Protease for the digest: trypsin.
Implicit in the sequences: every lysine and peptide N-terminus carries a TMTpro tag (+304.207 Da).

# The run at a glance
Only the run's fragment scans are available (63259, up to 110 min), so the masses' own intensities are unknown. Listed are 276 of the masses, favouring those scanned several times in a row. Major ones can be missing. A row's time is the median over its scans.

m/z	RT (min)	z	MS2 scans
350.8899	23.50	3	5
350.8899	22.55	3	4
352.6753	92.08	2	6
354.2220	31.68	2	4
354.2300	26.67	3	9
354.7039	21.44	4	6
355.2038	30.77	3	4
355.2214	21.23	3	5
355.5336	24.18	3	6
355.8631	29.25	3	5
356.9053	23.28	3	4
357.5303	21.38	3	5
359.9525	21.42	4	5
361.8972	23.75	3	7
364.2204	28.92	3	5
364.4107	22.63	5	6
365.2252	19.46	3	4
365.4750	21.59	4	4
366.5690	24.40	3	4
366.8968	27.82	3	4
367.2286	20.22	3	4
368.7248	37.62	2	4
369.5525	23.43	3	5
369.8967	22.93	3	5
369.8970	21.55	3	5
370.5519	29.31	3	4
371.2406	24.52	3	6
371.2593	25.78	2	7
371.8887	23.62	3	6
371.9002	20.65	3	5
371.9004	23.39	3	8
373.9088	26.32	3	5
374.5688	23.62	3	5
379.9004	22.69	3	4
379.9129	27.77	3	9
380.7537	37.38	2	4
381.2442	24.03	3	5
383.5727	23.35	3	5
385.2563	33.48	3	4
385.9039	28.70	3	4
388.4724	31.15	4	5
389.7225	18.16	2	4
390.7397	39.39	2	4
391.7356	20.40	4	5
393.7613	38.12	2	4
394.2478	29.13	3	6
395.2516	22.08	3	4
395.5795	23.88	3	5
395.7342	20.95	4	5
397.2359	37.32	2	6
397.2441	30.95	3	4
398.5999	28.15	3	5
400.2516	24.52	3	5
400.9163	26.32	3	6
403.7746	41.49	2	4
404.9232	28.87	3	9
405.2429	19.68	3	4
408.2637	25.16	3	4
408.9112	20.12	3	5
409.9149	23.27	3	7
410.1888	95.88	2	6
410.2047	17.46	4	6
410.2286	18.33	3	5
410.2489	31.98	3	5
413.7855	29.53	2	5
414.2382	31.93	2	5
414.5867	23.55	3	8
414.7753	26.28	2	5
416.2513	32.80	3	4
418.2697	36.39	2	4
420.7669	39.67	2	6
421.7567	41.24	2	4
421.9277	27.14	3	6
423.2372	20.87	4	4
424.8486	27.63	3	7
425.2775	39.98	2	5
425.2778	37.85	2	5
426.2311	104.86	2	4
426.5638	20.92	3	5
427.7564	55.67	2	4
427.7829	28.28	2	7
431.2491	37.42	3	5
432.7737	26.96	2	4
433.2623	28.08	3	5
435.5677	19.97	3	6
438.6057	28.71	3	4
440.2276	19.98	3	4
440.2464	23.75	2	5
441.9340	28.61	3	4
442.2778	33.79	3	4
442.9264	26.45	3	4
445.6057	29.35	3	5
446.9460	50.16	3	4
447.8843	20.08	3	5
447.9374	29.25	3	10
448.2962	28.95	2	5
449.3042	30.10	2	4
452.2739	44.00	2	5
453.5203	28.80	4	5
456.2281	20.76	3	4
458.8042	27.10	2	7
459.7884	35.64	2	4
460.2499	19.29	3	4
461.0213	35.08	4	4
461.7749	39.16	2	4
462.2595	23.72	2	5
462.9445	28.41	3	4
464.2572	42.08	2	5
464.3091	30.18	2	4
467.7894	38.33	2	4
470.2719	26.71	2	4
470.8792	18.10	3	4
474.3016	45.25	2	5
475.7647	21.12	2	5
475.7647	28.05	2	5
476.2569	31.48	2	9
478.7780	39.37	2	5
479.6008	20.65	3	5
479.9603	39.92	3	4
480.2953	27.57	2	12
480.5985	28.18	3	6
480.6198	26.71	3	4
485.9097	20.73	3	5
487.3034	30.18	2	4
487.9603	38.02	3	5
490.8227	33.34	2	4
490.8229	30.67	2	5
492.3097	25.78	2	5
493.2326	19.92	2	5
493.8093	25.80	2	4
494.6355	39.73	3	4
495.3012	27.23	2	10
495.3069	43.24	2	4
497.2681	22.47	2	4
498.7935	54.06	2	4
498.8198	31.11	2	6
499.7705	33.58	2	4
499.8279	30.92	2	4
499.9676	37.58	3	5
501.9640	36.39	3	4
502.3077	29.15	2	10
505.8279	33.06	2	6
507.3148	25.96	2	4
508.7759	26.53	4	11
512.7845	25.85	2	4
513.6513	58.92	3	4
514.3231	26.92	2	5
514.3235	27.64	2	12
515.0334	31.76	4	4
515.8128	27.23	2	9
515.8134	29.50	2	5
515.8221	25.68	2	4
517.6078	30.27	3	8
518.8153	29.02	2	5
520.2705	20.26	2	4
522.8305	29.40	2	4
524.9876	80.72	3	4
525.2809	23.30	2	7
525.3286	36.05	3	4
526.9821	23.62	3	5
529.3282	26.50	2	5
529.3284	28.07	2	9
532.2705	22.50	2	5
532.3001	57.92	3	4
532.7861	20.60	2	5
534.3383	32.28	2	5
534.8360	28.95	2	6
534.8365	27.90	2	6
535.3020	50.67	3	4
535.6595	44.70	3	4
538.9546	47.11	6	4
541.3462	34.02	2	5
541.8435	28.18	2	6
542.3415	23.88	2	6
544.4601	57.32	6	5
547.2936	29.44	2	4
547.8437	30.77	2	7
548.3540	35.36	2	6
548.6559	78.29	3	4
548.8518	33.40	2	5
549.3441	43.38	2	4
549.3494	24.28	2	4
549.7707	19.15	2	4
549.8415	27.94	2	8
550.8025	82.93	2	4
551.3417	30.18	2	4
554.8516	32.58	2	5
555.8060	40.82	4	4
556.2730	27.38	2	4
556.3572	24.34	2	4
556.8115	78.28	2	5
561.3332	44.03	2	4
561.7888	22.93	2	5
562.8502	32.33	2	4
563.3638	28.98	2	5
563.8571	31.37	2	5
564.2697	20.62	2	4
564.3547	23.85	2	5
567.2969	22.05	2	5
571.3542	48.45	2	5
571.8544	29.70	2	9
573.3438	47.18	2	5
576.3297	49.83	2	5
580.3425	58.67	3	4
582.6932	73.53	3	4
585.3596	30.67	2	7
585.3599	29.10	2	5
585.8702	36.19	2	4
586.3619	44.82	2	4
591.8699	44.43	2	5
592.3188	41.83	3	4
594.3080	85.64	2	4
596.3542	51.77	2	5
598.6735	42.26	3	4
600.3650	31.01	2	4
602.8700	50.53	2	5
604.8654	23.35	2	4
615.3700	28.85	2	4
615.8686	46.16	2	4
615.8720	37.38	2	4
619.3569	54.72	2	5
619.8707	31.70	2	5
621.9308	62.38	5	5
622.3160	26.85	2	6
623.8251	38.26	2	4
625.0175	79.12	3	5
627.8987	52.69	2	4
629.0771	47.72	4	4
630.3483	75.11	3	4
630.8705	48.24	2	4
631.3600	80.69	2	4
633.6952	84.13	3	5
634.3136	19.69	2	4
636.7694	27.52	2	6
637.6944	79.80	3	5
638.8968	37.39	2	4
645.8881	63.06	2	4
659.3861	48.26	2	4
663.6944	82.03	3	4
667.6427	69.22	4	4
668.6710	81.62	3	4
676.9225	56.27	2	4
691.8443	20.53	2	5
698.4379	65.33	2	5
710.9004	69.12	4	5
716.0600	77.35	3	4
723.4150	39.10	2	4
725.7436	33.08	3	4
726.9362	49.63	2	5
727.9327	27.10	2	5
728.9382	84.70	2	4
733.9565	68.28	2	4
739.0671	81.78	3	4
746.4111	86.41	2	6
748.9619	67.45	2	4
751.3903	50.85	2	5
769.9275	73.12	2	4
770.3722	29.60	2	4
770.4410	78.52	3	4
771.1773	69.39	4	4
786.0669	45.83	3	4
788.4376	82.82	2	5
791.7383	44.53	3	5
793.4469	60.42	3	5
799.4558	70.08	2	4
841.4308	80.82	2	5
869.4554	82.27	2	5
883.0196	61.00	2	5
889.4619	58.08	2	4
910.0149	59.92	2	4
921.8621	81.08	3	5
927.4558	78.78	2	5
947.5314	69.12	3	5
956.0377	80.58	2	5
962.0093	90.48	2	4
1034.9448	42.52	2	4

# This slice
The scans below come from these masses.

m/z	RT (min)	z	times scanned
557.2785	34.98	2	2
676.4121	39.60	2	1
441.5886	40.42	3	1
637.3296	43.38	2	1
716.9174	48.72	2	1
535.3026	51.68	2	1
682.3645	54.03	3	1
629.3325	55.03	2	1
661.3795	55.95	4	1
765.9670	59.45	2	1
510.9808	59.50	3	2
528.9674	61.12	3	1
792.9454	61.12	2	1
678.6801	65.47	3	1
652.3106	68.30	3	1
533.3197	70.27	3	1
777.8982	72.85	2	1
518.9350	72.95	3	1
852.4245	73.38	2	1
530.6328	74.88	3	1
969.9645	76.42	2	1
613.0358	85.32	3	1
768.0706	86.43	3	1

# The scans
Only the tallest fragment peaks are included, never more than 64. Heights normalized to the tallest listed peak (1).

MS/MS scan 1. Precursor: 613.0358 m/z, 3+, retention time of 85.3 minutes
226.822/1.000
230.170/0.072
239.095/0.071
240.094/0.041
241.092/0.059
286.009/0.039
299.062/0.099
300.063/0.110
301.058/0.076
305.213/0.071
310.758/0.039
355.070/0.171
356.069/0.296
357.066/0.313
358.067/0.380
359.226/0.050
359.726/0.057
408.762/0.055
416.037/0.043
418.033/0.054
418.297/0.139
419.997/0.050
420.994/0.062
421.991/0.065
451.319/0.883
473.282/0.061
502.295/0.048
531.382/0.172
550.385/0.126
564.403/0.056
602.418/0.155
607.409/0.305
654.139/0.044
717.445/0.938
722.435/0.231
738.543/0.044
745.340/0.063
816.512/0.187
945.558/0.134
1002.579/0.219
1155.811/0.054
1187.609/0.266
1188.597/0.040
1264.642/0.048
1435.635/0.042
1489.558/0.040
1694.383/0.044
Top candidate: LLADVEGLDGVK - 99%
Annotated peaks: 305.21 [tag ion] | 418.30 [b1] | 451.32 [y1] | 502.30 [y7-H2O^2+] | 531.38 [b2] | 550.39 [y2] | 602.42 [b3] | 607.41 [y3] | 717.45 [b4] | 722.44 [y4] | 816.51 [b5] | 945.56 [b6] | 1002.58 [b7]

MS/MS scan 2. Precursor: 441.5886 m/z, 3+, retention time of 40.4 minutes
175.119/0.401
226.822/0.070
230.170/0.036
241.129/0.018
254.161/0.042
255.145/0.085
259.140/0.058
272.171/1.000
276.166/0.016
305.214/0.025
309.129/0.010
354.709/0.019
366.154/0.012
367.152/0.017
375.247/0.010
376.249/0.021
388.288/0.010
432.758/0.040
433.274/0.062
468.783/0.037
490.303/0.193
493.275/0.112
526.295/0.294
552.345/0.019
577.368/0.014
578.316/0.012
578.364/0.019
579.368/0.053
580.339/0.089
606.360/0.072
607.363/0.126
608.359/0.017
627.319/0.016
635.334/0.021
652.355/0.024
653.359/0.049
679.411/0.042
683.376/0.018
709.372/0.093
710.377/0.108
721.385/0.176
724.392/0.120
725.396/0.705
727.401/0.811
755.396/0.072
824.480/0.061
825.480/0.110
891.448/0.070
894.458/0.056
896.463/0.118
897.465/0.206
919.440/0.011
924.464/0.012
Top candidate: AGFVTRDPR - 90%
Annotated peaks: 175.12 [y1] | 254.16 [y2-H2O] | 255.15 [y2-NH3] | 272.17 [y2] | 305.21 [tag ion] | 376.25 [b1] | 433.27 [b2] | 468.78 [b6^2+] | 526.30 [b7^2+] | 552.35 [a3] | 580.34 [b3] | 627.32 [y5-NH3] | 679.41 [b4] | 725.40 [y6-H2O]

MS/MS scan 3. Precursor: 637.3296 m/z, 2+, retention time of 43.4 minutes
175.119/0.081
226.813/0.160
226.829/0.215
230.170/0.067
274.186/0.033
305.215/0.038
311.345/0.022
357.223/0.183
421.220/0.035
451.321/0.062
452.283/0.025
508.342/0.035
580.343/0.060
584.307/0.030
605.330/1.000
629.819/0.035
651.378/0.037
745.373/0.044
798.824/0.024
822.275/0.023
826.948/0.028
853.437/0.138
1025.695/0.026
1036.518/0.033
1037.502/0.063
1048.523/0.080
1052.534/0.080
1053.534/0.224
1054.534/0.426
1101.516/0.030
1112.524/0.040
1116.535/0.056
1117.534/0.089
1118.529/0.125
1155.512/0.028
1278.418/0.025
Top candidate: FQASDM(ox)VR - 90%
Annotated peaks: 175.12 [y1] | 274.19 [y2] | 305.22 [tag ion] | 357.22 [y3-CH4SO] | 421.22 [y3] | 452.28 [b1] | 580.34 [b2] | 605.33 [parent-CH4SO^2+] | 651.38 [b3] | 853.44 [b5]

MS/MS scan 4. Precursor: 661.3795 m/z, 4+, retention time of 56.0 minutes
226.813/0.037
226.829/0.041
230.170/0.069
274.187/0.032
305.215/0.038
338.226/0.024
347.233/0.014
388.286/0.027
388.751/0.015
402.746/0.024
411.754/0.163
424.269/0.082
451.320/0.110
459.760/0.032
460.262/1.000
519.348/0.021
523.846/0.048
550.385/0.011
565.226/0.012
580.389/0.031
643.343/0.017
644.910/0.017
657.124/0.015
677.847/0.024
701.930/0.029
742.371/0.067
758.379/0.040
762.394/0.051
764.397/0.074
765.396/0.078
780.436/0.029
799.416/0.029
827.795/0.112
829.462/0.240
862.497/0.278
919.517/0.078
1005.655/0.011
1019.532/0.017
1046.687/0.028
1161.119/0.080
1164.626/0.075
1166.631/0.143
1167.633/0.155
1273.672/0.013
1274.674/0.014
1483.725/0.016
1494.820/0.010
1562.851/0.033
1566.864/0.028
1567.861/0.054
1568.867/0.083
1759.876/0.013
Top candidate: TLREN(deam)GTYNEIYKK - 99%
Annotated peaks: 305.22 [tag ion] | 338.23 [b3^2+] | 402.75 [b4^2+] | 451.32 [y1] | 460.26 [b5^2+] | 519.35 [b2] | 523.85 [y3^2+] | 580.39 [y4^2+] | 644.91 [y5^2+] | 657.12 [parent-NH3^4+] | 677.85 [b9^2+] | 701.93 [y6^2+] | 742.37 [b10^2+] | 862.50 [y9^2+] | 919.52 [b5] | 1046.69 [y3] | 1483.73 [b10] | 1759.88 [b12]

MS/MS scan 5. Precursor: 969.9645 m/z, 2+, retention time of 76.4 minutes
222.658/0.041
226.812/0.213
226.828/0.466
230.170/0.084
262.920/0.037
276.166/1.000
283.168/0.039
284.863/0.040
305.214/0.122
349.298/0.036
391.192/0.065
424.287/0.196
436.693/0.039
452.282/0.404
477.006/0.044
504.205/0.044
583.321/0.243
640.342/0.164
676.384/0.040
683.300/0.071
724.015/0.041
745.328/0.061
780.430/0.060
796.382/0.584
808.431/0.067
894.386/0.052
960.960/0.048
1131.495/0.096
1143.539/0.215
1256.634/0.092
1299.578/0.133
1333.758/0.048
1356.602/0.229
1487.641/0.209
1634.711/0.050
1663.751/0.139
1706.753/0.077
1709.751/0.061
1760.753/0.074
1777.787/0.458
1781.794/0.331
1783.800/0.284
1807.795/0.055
Top candidate: FMGPAGYDLYEDTR - 99%
Annotated peaks: 276.17 [y2] | 305.21 [tag ion] | 391.19 [y3] | 424.29 [a1] | 452.28 [b1] | 504.21 [int(PAGYD)] | 583.32 [b2] | 640.34 [b3] | 683.30 [y5] | 796.38 [y6] | 808.43 [b5] | 894.39 [y7-NH3] | 960.96 [parent-H2O^2+] | 1131.50 [y9] | 1143.54 [b8] | 1256.63 [b9] | 1299.58 [y11] | 1356.60 [y12] | 1487.64 [y13] | 1663.75 [b12]

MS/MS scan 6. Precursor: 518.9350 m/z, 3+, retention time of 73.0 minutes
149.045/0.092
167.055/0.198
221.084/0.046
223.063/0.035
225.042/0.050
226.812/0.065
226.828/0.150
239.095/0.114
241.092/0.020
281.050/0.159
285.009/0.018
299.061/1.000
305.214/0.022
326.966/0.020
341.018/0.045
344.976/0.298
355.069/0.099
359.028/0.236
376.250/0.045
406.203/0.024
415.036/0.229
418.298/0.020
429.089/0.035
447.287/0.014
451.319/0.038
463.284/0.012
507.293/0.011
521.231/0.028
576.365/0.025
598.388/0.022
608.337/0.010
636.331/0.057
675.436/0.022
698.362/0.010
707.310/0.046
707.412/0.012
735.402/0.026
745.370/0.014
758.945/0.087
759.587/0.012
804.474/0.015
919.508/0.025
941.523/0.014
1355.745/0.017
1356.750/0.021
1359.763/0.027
Top candidate: AMEVIWDSGSR - 90%
Annotated peaks: 305.21 [tag ion] | 376.25 [b1] | 406.20 [y4] | 507.29 [b2] | 521.23 [y5] | 608.34 [a3] | 636.33 [b3] | 707.31 [y6] | 735.40 [b4]

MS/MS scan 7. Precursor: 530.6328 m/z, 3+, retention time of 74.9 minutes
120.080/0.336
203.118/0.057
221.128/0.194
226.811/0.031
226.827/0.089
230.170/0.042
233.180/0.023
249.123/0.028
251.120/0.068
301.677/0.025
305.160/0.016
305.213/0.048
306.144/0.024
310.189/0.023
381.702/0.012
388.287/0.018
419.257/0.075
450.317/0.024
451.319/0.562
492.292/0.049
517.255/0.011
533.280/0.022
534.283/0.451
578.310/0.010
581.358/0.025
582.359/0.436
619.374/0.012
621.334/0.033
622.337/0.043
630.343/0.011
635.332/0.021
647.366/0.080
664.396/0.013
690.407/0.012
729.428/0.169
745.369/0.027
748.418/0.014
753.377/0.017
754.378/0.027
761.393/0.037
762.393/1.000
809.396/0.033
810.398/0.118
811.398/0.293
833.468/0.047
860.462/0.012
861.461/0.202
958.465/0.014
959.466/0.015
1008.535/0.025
Top candidate: NDIDVFMK - 99%
Annotated peaks: 120.08 [imm F] | 305.21 [tag ion] | 419.26 [b1] | 451.32 [y1] | 517.26 [b2-NH3] | 534.28 [b2] | 582.36 [y2] | 619.37 [a3] | 630.34 [b3-NH3] | 647.37 [b3] | 729.43 [y3] | 745.37 [b4-NH3] | 762.39 [b4] | 833.47 [a5] | 861.46 [b5] | 1008.54 [b6]

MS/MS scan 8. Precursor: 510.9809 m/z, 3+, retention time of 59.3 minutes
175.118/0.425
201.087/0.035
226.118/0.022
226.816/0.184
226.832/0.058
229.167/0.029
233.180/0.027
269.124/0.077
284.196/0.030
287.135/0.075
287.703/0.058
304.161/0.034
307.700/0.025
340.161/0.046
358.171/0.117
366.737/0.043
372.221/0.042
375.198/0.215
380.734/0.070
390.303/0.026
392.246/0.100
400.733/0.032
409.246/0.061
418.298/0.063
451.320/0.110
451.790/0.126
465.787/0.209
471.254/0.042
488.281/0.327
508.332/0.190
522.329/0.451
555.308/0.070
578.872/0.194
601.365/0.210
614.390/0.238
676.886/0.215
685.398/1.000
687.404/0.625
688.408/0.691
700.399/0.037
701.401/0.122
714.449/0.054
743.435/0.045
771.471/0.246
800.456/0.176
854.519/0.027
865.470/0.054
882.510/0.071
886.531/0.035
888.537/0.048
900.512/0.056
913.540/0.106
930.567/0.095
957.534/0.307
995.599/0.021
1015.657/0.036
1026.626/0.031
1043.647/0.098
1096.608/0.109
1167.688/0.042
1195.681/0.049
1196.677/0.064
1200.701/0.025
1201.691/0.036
Top candidate: LRGEGLIIAER - 99%
Annotated peaks: 175.12 [y1] | 201.09 [int(AE)] | 284.20 [int(GLI)] | 287.14 [y2-NH3] | 287.70 [b2^2+] | 304.16 [y2] | 307.70 [b3-NH3^2+] | 358.17 [y3-NH3] | 372.22 [b4-NH3^2+] | 375.20 [y3] | 380.73 [b4^2+] | 390.30 [a1] | 400.73 [b5-NH3^2+] | 409.25 [b5^2+] | 418.30 [b1] | 465.79 [b6^2+] | 471.25 [y4-NH3] | 488.28 [y4] | 522.33 [b7^2+] | 578.87 [b8^2+] | 601.37 [y5] | 614.39 [b9^2+] | 714.45 [y6] | 743.44 [b4-NH3] | 771.47 [y7] | 800.46 [b5-NH3] | 882.51 [y8-H2O] | 900.51 [y8] | 913.54 [b6-NH3] | 930.57 [b6] | 957.53 [y9] | 1015.66 [a7] | 1026.63 [b7-NH3] | 1043.65 [b7] | 1096.61 [y10-NH3]

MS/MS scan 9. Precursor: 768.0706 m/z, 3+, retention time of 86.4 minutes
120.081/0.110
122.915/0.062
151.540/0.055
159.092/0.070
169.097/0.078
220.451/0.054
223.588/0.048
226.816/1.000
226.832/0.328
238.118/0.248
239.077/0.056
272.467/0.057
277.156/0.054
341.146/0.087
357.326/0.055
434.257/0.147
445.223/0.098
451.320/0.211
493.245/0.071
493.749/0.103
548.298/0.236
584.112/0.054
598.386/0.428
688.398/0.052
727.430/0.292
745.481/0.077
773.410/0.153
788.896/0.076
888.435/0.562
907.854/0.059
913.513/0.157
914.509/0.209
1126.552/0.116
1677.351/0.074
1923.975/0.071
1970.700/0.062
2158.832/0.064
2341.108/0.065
Top candidate: ENPQDPASFVWEFK - 99%
Annotated peaks: 120.08 [imm F] | 159.09 [imm W] | 169.10 [int(PA)] | 341.15 [int(PQD)] | 434.26 [b1] | 451.32 [y1] | 548.30 [b2] | 598.39 [y2] | 727.43 [y3] | 773.41 [b4] | 888.44 [b5] | 913.51 [y4]

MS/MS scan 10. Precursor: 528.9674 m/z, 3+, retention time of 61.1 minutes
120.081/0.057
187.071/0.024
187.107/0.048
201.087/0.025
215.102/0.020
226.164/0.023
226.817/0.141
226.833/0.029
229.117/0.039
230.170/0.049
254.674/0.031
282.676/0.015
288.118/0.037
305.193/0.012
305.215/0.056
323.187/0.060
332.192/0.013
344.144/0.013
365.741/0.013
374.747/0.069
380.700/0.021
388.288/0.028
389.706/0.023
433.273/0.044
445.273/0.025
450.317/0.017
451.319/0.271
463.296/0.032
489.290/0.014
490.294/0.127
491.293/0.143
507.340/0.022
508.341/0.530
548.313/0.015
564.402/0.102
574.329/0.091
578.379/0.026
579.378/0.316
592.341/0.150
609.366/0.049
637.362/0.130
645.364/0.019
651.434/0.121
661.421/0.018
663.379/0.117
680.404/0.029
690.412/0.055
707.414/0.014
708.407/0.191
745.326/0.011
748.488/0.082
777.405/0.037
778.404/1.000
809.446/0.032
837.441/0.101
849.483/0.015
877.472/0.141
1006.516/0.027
Top candidate: WTADVEAGK - 99%
Annotated peaks: 187.07 [int(AD)] | 187.11 [int(DV-CO)] | 201.09 [int(EA)] | 215.10 [int(DV)] | 226.16 [y1^2+] | 229.12 [int(VE)] | 254.67 [y2^2+] | 288.12 [int(TAD)] | 305.22 [tag ion] | 344.14 [int(DVE)] | 451.32 [y1] | 463.30 [a1] | 491.29 [b1] | 508.34 [y2] | 574.33 [b2-H2O] | 579.38 [y3] | 592.34 [b2] | 645.36 [b3-H2O] | 663.38 [b3] | 690.41 [y4-H2O] | 778.40 [b4] | 849.48 [a5] | 877.47 [b5] | 1006.52 [b6]
Likely also present: QGFAEPSLK, charge 3, m/z 528.98; its peaks: 490.29 [b2] | 564.40 [y2] | 637.36 [b3] | 651.43 [y3] | 748.49 [y4] | 837.44 [b5]

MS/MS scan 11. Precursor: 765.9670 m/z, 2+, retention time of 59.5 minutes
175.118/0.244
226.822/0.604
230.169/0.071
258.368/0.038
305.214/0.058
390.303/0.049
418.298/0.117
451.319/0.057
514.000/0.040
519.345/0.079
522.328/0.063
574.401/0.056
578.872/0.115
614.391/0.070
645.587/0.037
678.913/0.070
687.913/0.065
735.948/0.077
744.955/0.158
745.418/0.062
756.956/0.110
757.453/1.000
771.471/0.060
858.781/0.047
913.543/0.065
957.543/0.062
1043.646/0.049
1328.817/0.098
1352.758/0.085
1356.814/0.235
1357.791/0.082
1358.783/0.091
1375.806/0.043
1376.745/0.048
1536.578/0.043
The same neutral mass as scan 8, in a different charge state and at about the same time. Shared peaks include scan 8's b1, b7, b7^2+, b8^2+, b9^2+, y1, y7 and y9.
Top candidate: LRGEGLIIAER - 99%
Annotated peaks: 175.12 [y1] | 305.21 [tag ion] | 390.30 [a1] | 418.30 [b1] | 522.33 [b7^2+] | 574.40 [b2] | 578.87 [b8^2+] | 614.39 [b9^2+] | 678.91 [b10^2+] | 756.96 [parent-H2O^2+] | 757.45 [parent-NH3^2+] | 771.47 [y7] | 913.54 [b6-NH3] | 957.54 [y9] | 1043.65 [b7] | 1328.82 [a10] | 1356.81 [b10]

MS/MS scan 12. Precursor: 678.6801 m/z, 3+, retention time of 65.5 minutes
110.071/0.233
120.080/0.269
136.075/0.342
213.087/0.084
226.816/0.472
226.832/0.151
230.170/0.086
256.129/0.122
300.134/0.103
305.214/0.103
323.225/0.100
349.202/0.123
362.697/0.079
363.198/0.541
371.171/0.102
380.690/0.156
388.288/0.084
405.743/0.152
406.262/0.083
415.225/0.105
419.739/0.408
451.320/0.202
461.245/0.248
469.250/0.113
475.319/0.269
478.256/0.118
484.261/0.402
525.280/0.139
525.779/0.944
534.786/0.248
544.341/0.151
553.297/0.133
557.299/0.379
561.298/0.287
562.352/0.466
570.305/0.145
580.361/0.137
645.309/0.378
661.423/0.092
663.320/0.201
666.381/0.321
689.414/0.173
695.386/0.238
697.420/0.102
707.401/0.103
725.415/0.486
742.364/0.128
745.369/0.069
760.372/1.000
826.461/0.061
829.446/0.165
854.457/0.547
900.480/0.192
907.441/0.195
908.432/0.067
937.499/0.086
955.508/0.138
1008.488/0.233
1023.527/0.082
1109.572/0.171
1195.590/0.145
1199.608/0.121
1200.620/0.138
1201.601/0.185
Top candidate: GISYETATFPW(ox)AASGR - 75%
Annotated peaks: 120.08 [imm F] | 136.08 [imm Y] | 305.21 [tag ion] | 371.17 [int(PW(ox)A)] | 380.69 [y7^2+] | 461.25 [y5] | 475.32 [b2] | 544.34 [b3-H2O] | 562.35 [b3] | 645.31 [y6-H2O] | 663.32 [y6] | 697.42 [a4] | 707.40 [b4-H2O] | 725.42 [b4] | 742.36 [y7-H2O] | 760.37 [y7] | 826.46 [a5] | 854.46 [b5] | 907.44 [y8] | 937.50 [b6-H2O] | 955.51 [b6] | 1008.49 [y9] | 1109.57 [b8-H2O]

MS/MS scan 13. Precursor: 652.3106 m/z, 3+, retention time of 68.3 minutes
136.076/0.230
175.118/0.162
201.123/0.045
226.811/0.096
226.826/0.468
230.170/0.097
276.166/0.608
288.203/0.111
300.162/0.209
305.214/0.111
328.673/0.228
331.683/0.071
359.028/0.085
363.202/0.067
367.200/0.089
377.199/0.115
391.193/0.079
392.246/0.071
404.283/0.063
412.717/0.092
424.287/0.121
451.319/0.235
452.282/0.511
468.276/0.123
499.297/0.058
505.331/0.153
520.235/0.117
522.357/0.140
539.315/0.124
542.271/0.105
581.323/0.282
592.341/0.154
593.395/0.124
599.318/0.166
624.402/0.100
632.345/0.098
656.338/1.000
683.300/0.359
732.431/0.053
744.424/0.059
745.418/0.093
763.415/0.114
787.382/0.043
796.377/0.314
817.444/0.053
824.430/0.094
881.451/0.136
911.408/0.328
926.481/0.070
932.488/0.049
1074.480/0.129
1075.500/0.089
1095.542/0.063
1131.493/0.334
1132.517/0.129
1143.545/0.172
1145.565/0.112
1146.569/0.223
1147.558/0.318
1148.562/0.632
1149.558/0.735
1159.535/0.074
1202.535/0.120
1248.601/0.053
Relative to scan 5, this peptide measures about 16.00 Da heavier. Recurring here: that scan's b1, y2, y3, y5, y6 and y9. Shifted by that mass: scan 5's b2 to 599.32, b3 to 656.34, b5 to 824.43, b8 to 1159.54.
Top candidate: FM(ox)GPAGYDLYEDTR - 99%
Annotated peaks: 136.08 [imm Y] | 175.12 [y1] | 276.17 [y2] | 305.21 [tag ion] | 391.19 [y3] | 424.29 [a1] | 452.28 [b1] | 520.24 [y4] | 592.34 [b3-CH4SO] | 599.32 [b2] | 656.34 [b3] | 683.30 [y5] | 796.38 [y6] | 824.43 [b5] | 881.45 [b6] | 911.41 [y7] | 1074.48 [y8] | 1095.54 [b8-CH4SO] | 1131.49 [y9] | 1159.54 [b8] | 1202.54 [y10]

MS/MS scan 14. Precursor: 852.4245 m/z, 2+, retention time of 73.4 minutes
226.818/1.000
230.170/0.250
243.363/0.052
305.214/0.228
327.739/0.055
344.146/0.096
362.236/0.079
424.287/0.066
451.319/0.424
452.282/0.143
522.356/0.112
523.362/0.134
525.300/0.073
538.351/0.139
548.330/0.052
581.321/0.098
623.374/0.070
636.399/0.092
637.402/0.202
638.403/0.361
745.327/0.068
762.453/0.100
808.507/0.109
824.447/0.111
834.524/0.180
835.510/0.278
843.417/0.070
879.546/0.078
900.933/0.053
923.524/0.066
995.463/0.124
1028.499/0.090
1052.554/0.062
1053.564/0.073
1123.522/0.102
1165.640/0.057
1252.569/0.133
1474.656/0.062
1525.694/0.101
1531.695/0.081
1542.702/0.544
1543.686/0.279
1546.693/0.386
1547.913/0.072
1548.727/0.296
Top candidate: FEQTSMLAAMDR - 90%
Annotated peaks: 305.21 [tag ion] | 424.29 [a1] | 452.28 [b1] | 581.32 [b2] | 843.42 [parent-H2O^2+] | 995.46 [y9] | 1028.50 [b6] | 1123.52 [y10] | 1252.57 [y11]
Likely also present: GYLADVELSK, charge 2, m/z 852.00; its peaks: 451.32 [y1] | 525.30 [b2] | 538.35 [y2] | 824.45 [b5] | 879.55 [y5] | 1052.55 [b7] | 1165.64 [b8]

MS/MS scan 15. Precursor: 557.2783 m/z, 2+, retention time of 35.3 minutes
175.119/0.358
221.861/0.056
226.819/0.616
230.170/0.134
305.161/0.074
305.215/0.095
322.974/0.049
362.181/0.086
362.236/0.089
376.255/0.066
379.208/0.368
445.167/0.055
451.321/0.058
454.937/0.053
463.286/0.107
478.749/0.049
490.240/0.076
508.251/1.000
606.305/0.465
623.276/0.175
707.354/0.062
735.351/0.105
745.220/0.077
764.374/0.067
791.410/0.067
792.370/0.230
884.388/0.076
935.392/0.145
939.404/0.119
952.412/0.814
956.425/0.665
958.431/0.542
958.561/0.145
Top candidate: GEDEGFR - 99%
Annotated peaks: 175.12 [y1] | 305.16 [y2-NH3] | 305.22 [tag ion] | 362.18 [y3-NH3] | 362.24 [b1] | 379.21 [y3] | 463.29 [a2] | 490.24 [y4-H2O] | 508.25 [y4] | 606.31 [b3] | 623.28 [y5] | 707.35 [a4] | 735.35 [b4] | 764.37 [a5] | 792.37 [b5]

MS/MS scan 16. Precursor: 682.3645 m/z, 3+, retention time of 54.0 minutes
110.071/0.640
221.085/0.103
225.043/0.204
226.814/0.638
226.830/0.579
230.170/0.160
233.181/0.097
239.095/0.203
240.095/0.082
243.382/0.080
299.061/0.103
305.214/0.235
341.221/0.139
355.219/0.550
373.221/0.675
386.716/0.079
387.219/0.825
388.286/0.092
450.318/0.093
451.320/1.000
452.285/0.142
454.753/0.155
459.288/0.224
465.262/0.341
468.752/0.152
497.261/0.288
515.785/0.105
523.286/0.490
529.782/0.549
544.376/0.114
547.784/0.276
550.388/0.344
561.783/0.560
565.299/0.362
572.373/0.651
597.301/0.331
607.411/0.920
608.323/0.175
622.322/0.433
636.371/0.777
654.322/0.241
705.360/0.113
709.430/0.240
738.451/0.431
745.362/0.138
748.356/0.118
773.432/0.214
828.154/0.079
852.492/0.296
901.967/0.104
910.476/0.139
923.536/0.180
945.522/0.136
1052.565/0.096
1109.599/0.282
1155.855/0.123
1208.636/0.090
Top candidate: M(ox)ALHYGEANMGVK - 99%
Annotated peaks: 110.07 [imm H] | 305.21 [tag ion] | 387.22 [b4^2+] | 451.32 [y1] | 459.29 [b2-CH4SO] | 468.75 [b5^2+] | 497.26 [b6^2+] | 523.29 [b2] | 550.39 [y2] | 561.78 [b7^2+] | 572.37 [b3-CH4SO] | 597.30 [b8^2+] | 607.41 [y3] | 636.37 [b3] | 654.32 [b9^2+] | 705.36 [y10^2+] | 709.43 [b4-CH4SO] | 738.45 [y4] | 748.36 [b11^2+] | 773.43 [b4] | 852.49 [y5] | 923.54 [y6] | 1052.57 [y7] | 1109.60 [y8]

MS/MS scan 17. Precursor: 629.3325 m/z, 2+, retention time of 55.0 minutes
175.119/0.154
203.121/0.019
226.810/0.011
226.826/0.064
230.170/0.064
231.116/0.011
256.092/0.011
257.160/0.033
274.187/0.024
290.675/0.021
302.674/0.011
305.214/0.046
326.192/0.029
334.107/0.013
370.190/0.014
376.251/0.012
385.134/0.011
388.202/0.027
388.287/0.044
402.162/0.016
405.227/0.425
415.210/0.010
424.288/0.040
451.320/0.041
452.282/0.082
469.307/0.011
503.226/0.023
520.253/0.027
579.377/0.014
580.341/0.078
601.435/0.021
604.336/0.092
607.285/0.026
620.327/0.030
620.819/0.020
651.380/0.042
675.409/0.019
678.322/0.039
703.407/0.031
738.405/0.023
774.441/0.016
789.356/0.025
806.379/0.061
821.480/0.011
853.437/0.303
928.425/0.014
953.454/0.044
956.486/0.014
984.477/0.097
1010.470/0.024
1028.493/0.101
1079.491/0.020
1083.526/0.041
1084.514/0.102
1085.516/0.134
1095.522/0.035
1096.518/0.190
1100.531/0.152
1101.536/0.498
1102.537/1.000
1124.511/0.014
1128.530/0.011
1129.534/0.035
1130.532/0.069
Relative to scan 3, this peptide measures about 15.99 Da lighter. Shared peaks include that scan's b1, b2, b3, b5, y1 and y2. Moved by the same mass: scan 3's y3 to 405.23.
Top candidate: FQASDMVR - 99%
Annotated peaks: 175.12 [y1] | 257.16 [y2-NH3] | 274.19 [y2] | 305.21 [tag ion] | 334.11 [int(SDM)] | 388.20 [y3-NH3] | 402.16 [int(QASD)] | 405.23 [y3] | 424.29 [a1] | 452.28 [b1] | 503.23 [y4-NH3] | 520.25 [y4] | 580.34 [b2] | 607.29 [y5] | 620.33 [parent-H2O^2+] | 620.82 [parent-NH3^2+] | 651.38 [b3] | 678.32 [y6] | 738.41 [b4] | 789.36 [y7-NH3] | 806.38 [y7] | 853.44 [b5] | 956.49 [a6] | 984.48 [b6]

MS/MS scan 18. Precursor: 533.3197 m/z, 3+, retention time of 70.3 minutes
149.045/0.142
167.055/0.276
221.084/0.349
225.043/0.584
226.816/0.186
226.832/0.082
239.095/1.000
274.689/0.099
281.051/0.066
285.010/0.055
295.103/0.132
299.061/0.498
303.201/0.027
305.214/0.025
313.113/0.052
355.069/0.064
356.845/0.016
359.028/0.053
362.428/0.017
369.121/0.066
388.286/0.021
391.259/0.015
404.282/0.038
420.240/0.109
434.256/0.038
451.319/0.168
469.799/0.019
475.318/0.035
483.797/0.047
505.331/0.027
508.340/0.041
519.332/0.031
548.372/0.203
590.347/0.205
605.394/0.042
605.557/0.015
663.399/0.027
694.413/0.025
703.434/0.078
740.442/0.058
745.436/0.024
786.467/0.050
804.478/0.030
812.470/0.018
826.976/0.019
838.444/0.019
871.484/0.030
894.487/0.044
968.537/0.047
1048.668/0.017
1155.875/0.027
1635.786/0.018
Top candidate: FIEAEVPGK - 90%
Annotated peaks: 303.20 [y3^2+] | 305.21 [tag ion] | 451.32 [y1] | 508.34 [y2] | 605.39 [y3] | 694.41 [b3] | 894.49 [b5]

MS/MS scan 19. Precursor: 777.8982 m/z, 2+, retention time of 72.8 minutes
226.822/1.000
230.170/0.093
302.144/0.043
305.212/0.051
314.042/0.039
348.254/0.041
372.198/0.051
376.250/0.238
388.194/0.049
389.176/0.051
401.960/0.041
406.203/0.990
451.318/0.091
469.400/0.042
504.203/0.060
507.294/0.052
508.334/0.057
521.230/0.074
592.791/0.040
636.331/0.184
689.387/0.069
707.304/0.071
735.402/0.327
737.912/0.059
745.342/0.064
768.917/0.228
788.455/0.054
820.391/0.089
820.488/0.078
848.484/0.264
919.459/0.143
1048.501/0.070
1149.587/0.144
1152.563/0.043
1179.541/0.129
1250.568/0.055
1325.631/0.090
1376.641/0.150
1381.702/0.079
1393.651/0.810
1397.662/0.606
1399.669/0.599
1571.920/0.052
Same neutral mass as scan 6, in a different charge state and at about the same time. Recurring here: scan 6's b1, b2, b3, b4, y4, y5 and y6.
Top candidate: AMEVIWDSGSR - 99%
Annotated peaks: 302.14 [y3-NH3] | 305.21 [tag ion] | 348.25 [a1] | 376.25 [b1] | 388.19 [y4-H2O] | 389.18 [y4-NH3] | 406.20 [y4] | 504.20 [y5-NH3] | 507.29 [b2] | 521.23 [y5] | 636.33 [b3] | 707.30 [y6] | 735.40 [b4] | 820.39 [y7] | 820.49 [a5] | 848.48 [b5] | 919.46 [y8] | 1048.50 [y9] | 1149.59 [b7] | 1179.54 [y10]

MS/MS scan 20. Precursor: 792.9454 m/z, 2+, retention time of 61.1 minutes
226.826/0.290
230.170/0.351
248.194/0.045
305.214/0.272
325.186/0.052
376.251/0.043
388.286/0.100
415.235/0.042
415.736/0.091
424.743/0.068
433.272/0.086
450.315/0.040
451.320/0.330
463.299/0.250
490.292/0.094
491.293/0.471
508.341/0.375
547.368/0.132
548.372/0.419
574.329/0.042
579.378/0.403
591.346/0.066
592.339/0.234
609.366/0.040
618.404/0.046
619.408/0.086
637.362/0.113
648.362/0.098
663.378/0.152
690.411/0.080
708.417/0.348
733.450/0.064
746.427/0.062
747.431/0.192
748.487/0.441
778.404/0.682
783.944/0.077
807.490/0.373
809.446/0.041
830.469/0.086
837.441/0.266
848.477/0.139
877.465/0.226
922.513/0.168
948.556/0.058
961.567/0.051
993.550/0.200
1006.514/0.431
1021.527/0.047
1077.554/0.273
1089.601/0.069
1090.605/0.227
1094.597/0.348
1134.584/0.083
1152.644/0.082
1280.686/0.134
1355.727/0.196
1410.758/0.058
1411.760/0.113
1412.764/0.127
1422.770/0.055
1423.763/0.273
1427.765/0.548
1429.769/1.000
The same neutral mass as scan 10, in a different charge state and at about the same time. Shared peaks include that scan's b2, b3, b4, b5, b6, y1, y2 and y3.
Top candidate: WTADVEAGK - 99%
Annotated peaks: 305.21 [tag ion] | 451.32 [y1] | 463.30 [a1] | 491.29 [b1] | 508.34 [y2] | 574.33 [b2-H2O] | 579.38 [y3] | 592.34 [b2] | 663.38 [b3] | 690.41 [y4-H2O] | 708.42 [y4] | 778.40 [b4] | 783.94 [parent-H2O^2+] | 807.49 [y5] | 877.47 [b5] | 922.51 [y6] | 993.55 [y7] | 1006.51 [b6] | 1077.55 [b7] | 1094.60 [y8] | 1134.58 [b8]
Likely also present: QGFAEPSLK, charge 2, m/z 792.96; its peaks: 490.29 [b2] | 637.36 [b3] | 748.49 [y4] | 837.44 [b5] | 1021.53 [b7]

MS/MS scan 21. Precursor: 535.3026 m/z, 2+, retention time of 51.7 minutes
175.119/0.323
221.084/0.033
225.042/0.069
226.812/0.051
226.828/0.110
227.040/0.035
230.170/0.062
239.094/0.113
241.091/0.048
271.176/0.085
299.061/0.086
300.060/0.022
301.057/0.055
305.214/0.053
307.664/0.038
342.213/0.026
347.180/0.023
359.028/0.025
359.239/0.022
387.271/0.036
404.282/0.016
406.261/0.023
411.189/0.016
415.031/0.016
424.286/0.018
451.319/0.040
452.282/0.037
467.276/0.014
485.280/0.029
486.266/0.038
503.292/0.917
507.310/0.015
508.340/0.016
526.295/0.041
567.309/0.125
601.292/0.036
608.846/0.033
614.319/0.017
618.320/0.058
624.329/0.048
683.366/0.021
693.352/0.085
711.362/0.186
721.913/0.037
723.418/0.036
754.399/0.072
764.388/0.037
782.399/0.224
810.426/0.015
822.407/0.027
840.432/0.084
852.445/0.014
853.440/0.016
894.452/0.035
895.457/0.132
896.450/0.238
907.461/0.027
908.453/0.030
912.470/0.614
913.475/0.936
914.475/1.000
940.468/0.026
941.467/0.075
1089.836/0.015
Top candidate: FDGSALR - 99%
Annotated peaks: 175.12 [y1] | 271.18 [y2-NH3] | 305.21 [tag ion] | 342.21 [y3-NH3] | 359.24 [y3] | 424.29 [a1] | 452.28 [b1] | 485.28 [y5-H2O] | 486.27 [y5-NH3] | 503.29 [y5] | 526.30 [parent-H2O^2+] | 567.31 [b2] | 601.29 [y6-NH3] | 618.32 [y6] | 624.33 [b3] | 683.37 [a4] | 693.35 [b4-H2O] | 711.36 [b4] | 754.40 [a5] | 764.39 [b5-H2O] | 782.40 [b5]

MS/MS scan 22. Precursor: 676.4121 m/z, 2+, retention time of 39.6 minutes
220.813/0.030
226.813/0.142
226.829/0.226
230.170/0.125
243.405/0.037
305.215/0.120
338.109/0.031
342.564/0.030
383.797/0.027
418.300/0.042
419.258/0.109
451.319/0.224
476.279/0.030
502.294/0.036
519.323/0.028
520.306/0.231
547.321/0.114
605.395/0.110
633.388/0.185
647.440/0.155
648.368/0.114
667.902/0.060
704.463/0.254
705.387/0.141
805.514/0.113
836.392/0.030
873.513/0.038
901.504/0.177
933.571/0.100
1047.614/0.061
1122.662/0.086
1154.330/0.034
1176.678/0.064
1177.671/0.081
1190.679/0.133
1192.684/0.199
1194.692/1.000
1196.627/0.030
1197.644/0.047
Top candidate: NGATGPVK - 99%
Annotated peaks: 305.22 [tag ion] | 419.26 [b1] | 451.32 [y1] | 476.28 [b2] | 519.32 [a3] | 547.32 [b3] | 647.44 [y3] | 648.37 [b4] | 667.90 [parent-NH3^2+] | 704.46 [y4] | 705.39 [b5] | 805.51 [y5] | 873.51 [a7] | 901.50 [b7] | 933.57 [y7]

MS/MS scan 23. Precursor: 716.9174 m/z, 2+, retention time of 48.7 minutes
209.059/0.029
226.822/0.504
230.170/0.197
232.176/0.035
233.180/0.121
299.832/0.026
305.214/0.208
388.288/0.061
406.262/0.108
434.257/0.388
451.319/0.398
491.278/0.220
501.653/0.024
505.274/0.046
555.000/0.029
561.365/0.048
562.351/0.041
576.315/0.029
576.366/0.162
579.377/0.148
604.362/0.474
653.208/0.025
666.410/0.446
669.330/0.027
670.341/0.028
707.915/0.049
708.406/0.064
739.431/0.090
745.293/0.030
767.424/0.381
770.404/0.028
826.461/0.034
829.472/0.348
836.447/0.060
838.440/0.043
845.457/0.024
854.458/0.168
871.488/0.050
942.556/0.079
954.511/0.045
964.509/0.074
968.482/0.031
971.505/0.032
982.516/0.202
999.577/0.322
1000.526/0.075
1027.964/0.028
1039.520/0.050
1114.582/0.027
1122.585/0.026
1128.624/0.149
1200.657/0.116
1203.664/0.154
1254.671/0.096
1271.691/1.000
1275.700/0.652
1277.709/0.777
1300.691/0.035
Top candidate: EGLYSQK - 99%
Annotated peaks: 305.21 [tag ion] | 406.26 [a1] | 434.26 [b1] | 451.32 [y1] | 491.28 [b2] | 561.37 [y2-H2O] | 562.35 [y2-NH3] | 576.37 [a3] | 579.38 [y2] | 604.36 [b3] | 666.41 [y3] | 707.92 [parent-H2O^2+] | 708.41 [parent-NH3^2+] | 739.43 [a4] | 767.42 [b4] | 826.46 [a5] | 829.47 [y4] | 836.45 [b5-H2O] | 854.46 [b5] | 942.56 [y5] | 964.51 [b6-H2O] | 982.52 [b6] | 999.58 [y6]

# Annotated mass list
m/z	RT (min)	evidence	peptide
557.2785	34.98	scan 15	GEDEGFR
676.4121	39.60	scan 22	NGATGPVK
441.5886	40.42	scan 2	AGFVTRDPR
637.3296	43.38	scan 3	FQASDM(ox)VR
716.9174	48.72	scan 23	EGLYSQK
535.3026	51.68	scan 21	FDGSALR
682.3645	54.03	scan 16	M(ox)ALHYGEANMGVK
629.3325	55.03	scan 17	FQASDMVR
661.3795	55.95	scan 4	TLREN(deam)GTYNEIYKK
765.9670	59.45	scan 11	LRGEGLIIAER
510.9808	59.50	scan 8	LRGEGLIIAER
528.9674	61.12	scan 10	WTADVEAGK
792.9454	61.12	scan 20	WTADVEAGK
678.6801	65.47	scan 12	GISYETATFPW(ox)AASGR (uncertain)
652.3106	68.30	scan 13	FM(ox)GPAGYDLYEDTR
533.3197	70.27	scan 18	FIEAEVPGK
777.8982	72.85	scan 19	AMEVIWDSGSR
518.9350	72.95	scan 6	AMEVIWDSGSR
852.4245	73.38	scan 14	FEQTSMLAAMDR
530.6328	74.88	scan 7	NDIDVFMK
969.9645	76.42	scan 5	FMGPAGYDLYEDTR
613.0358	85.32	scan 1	LLADVEGLDGVK
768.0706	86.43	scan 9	ENPQDPASFVWEFK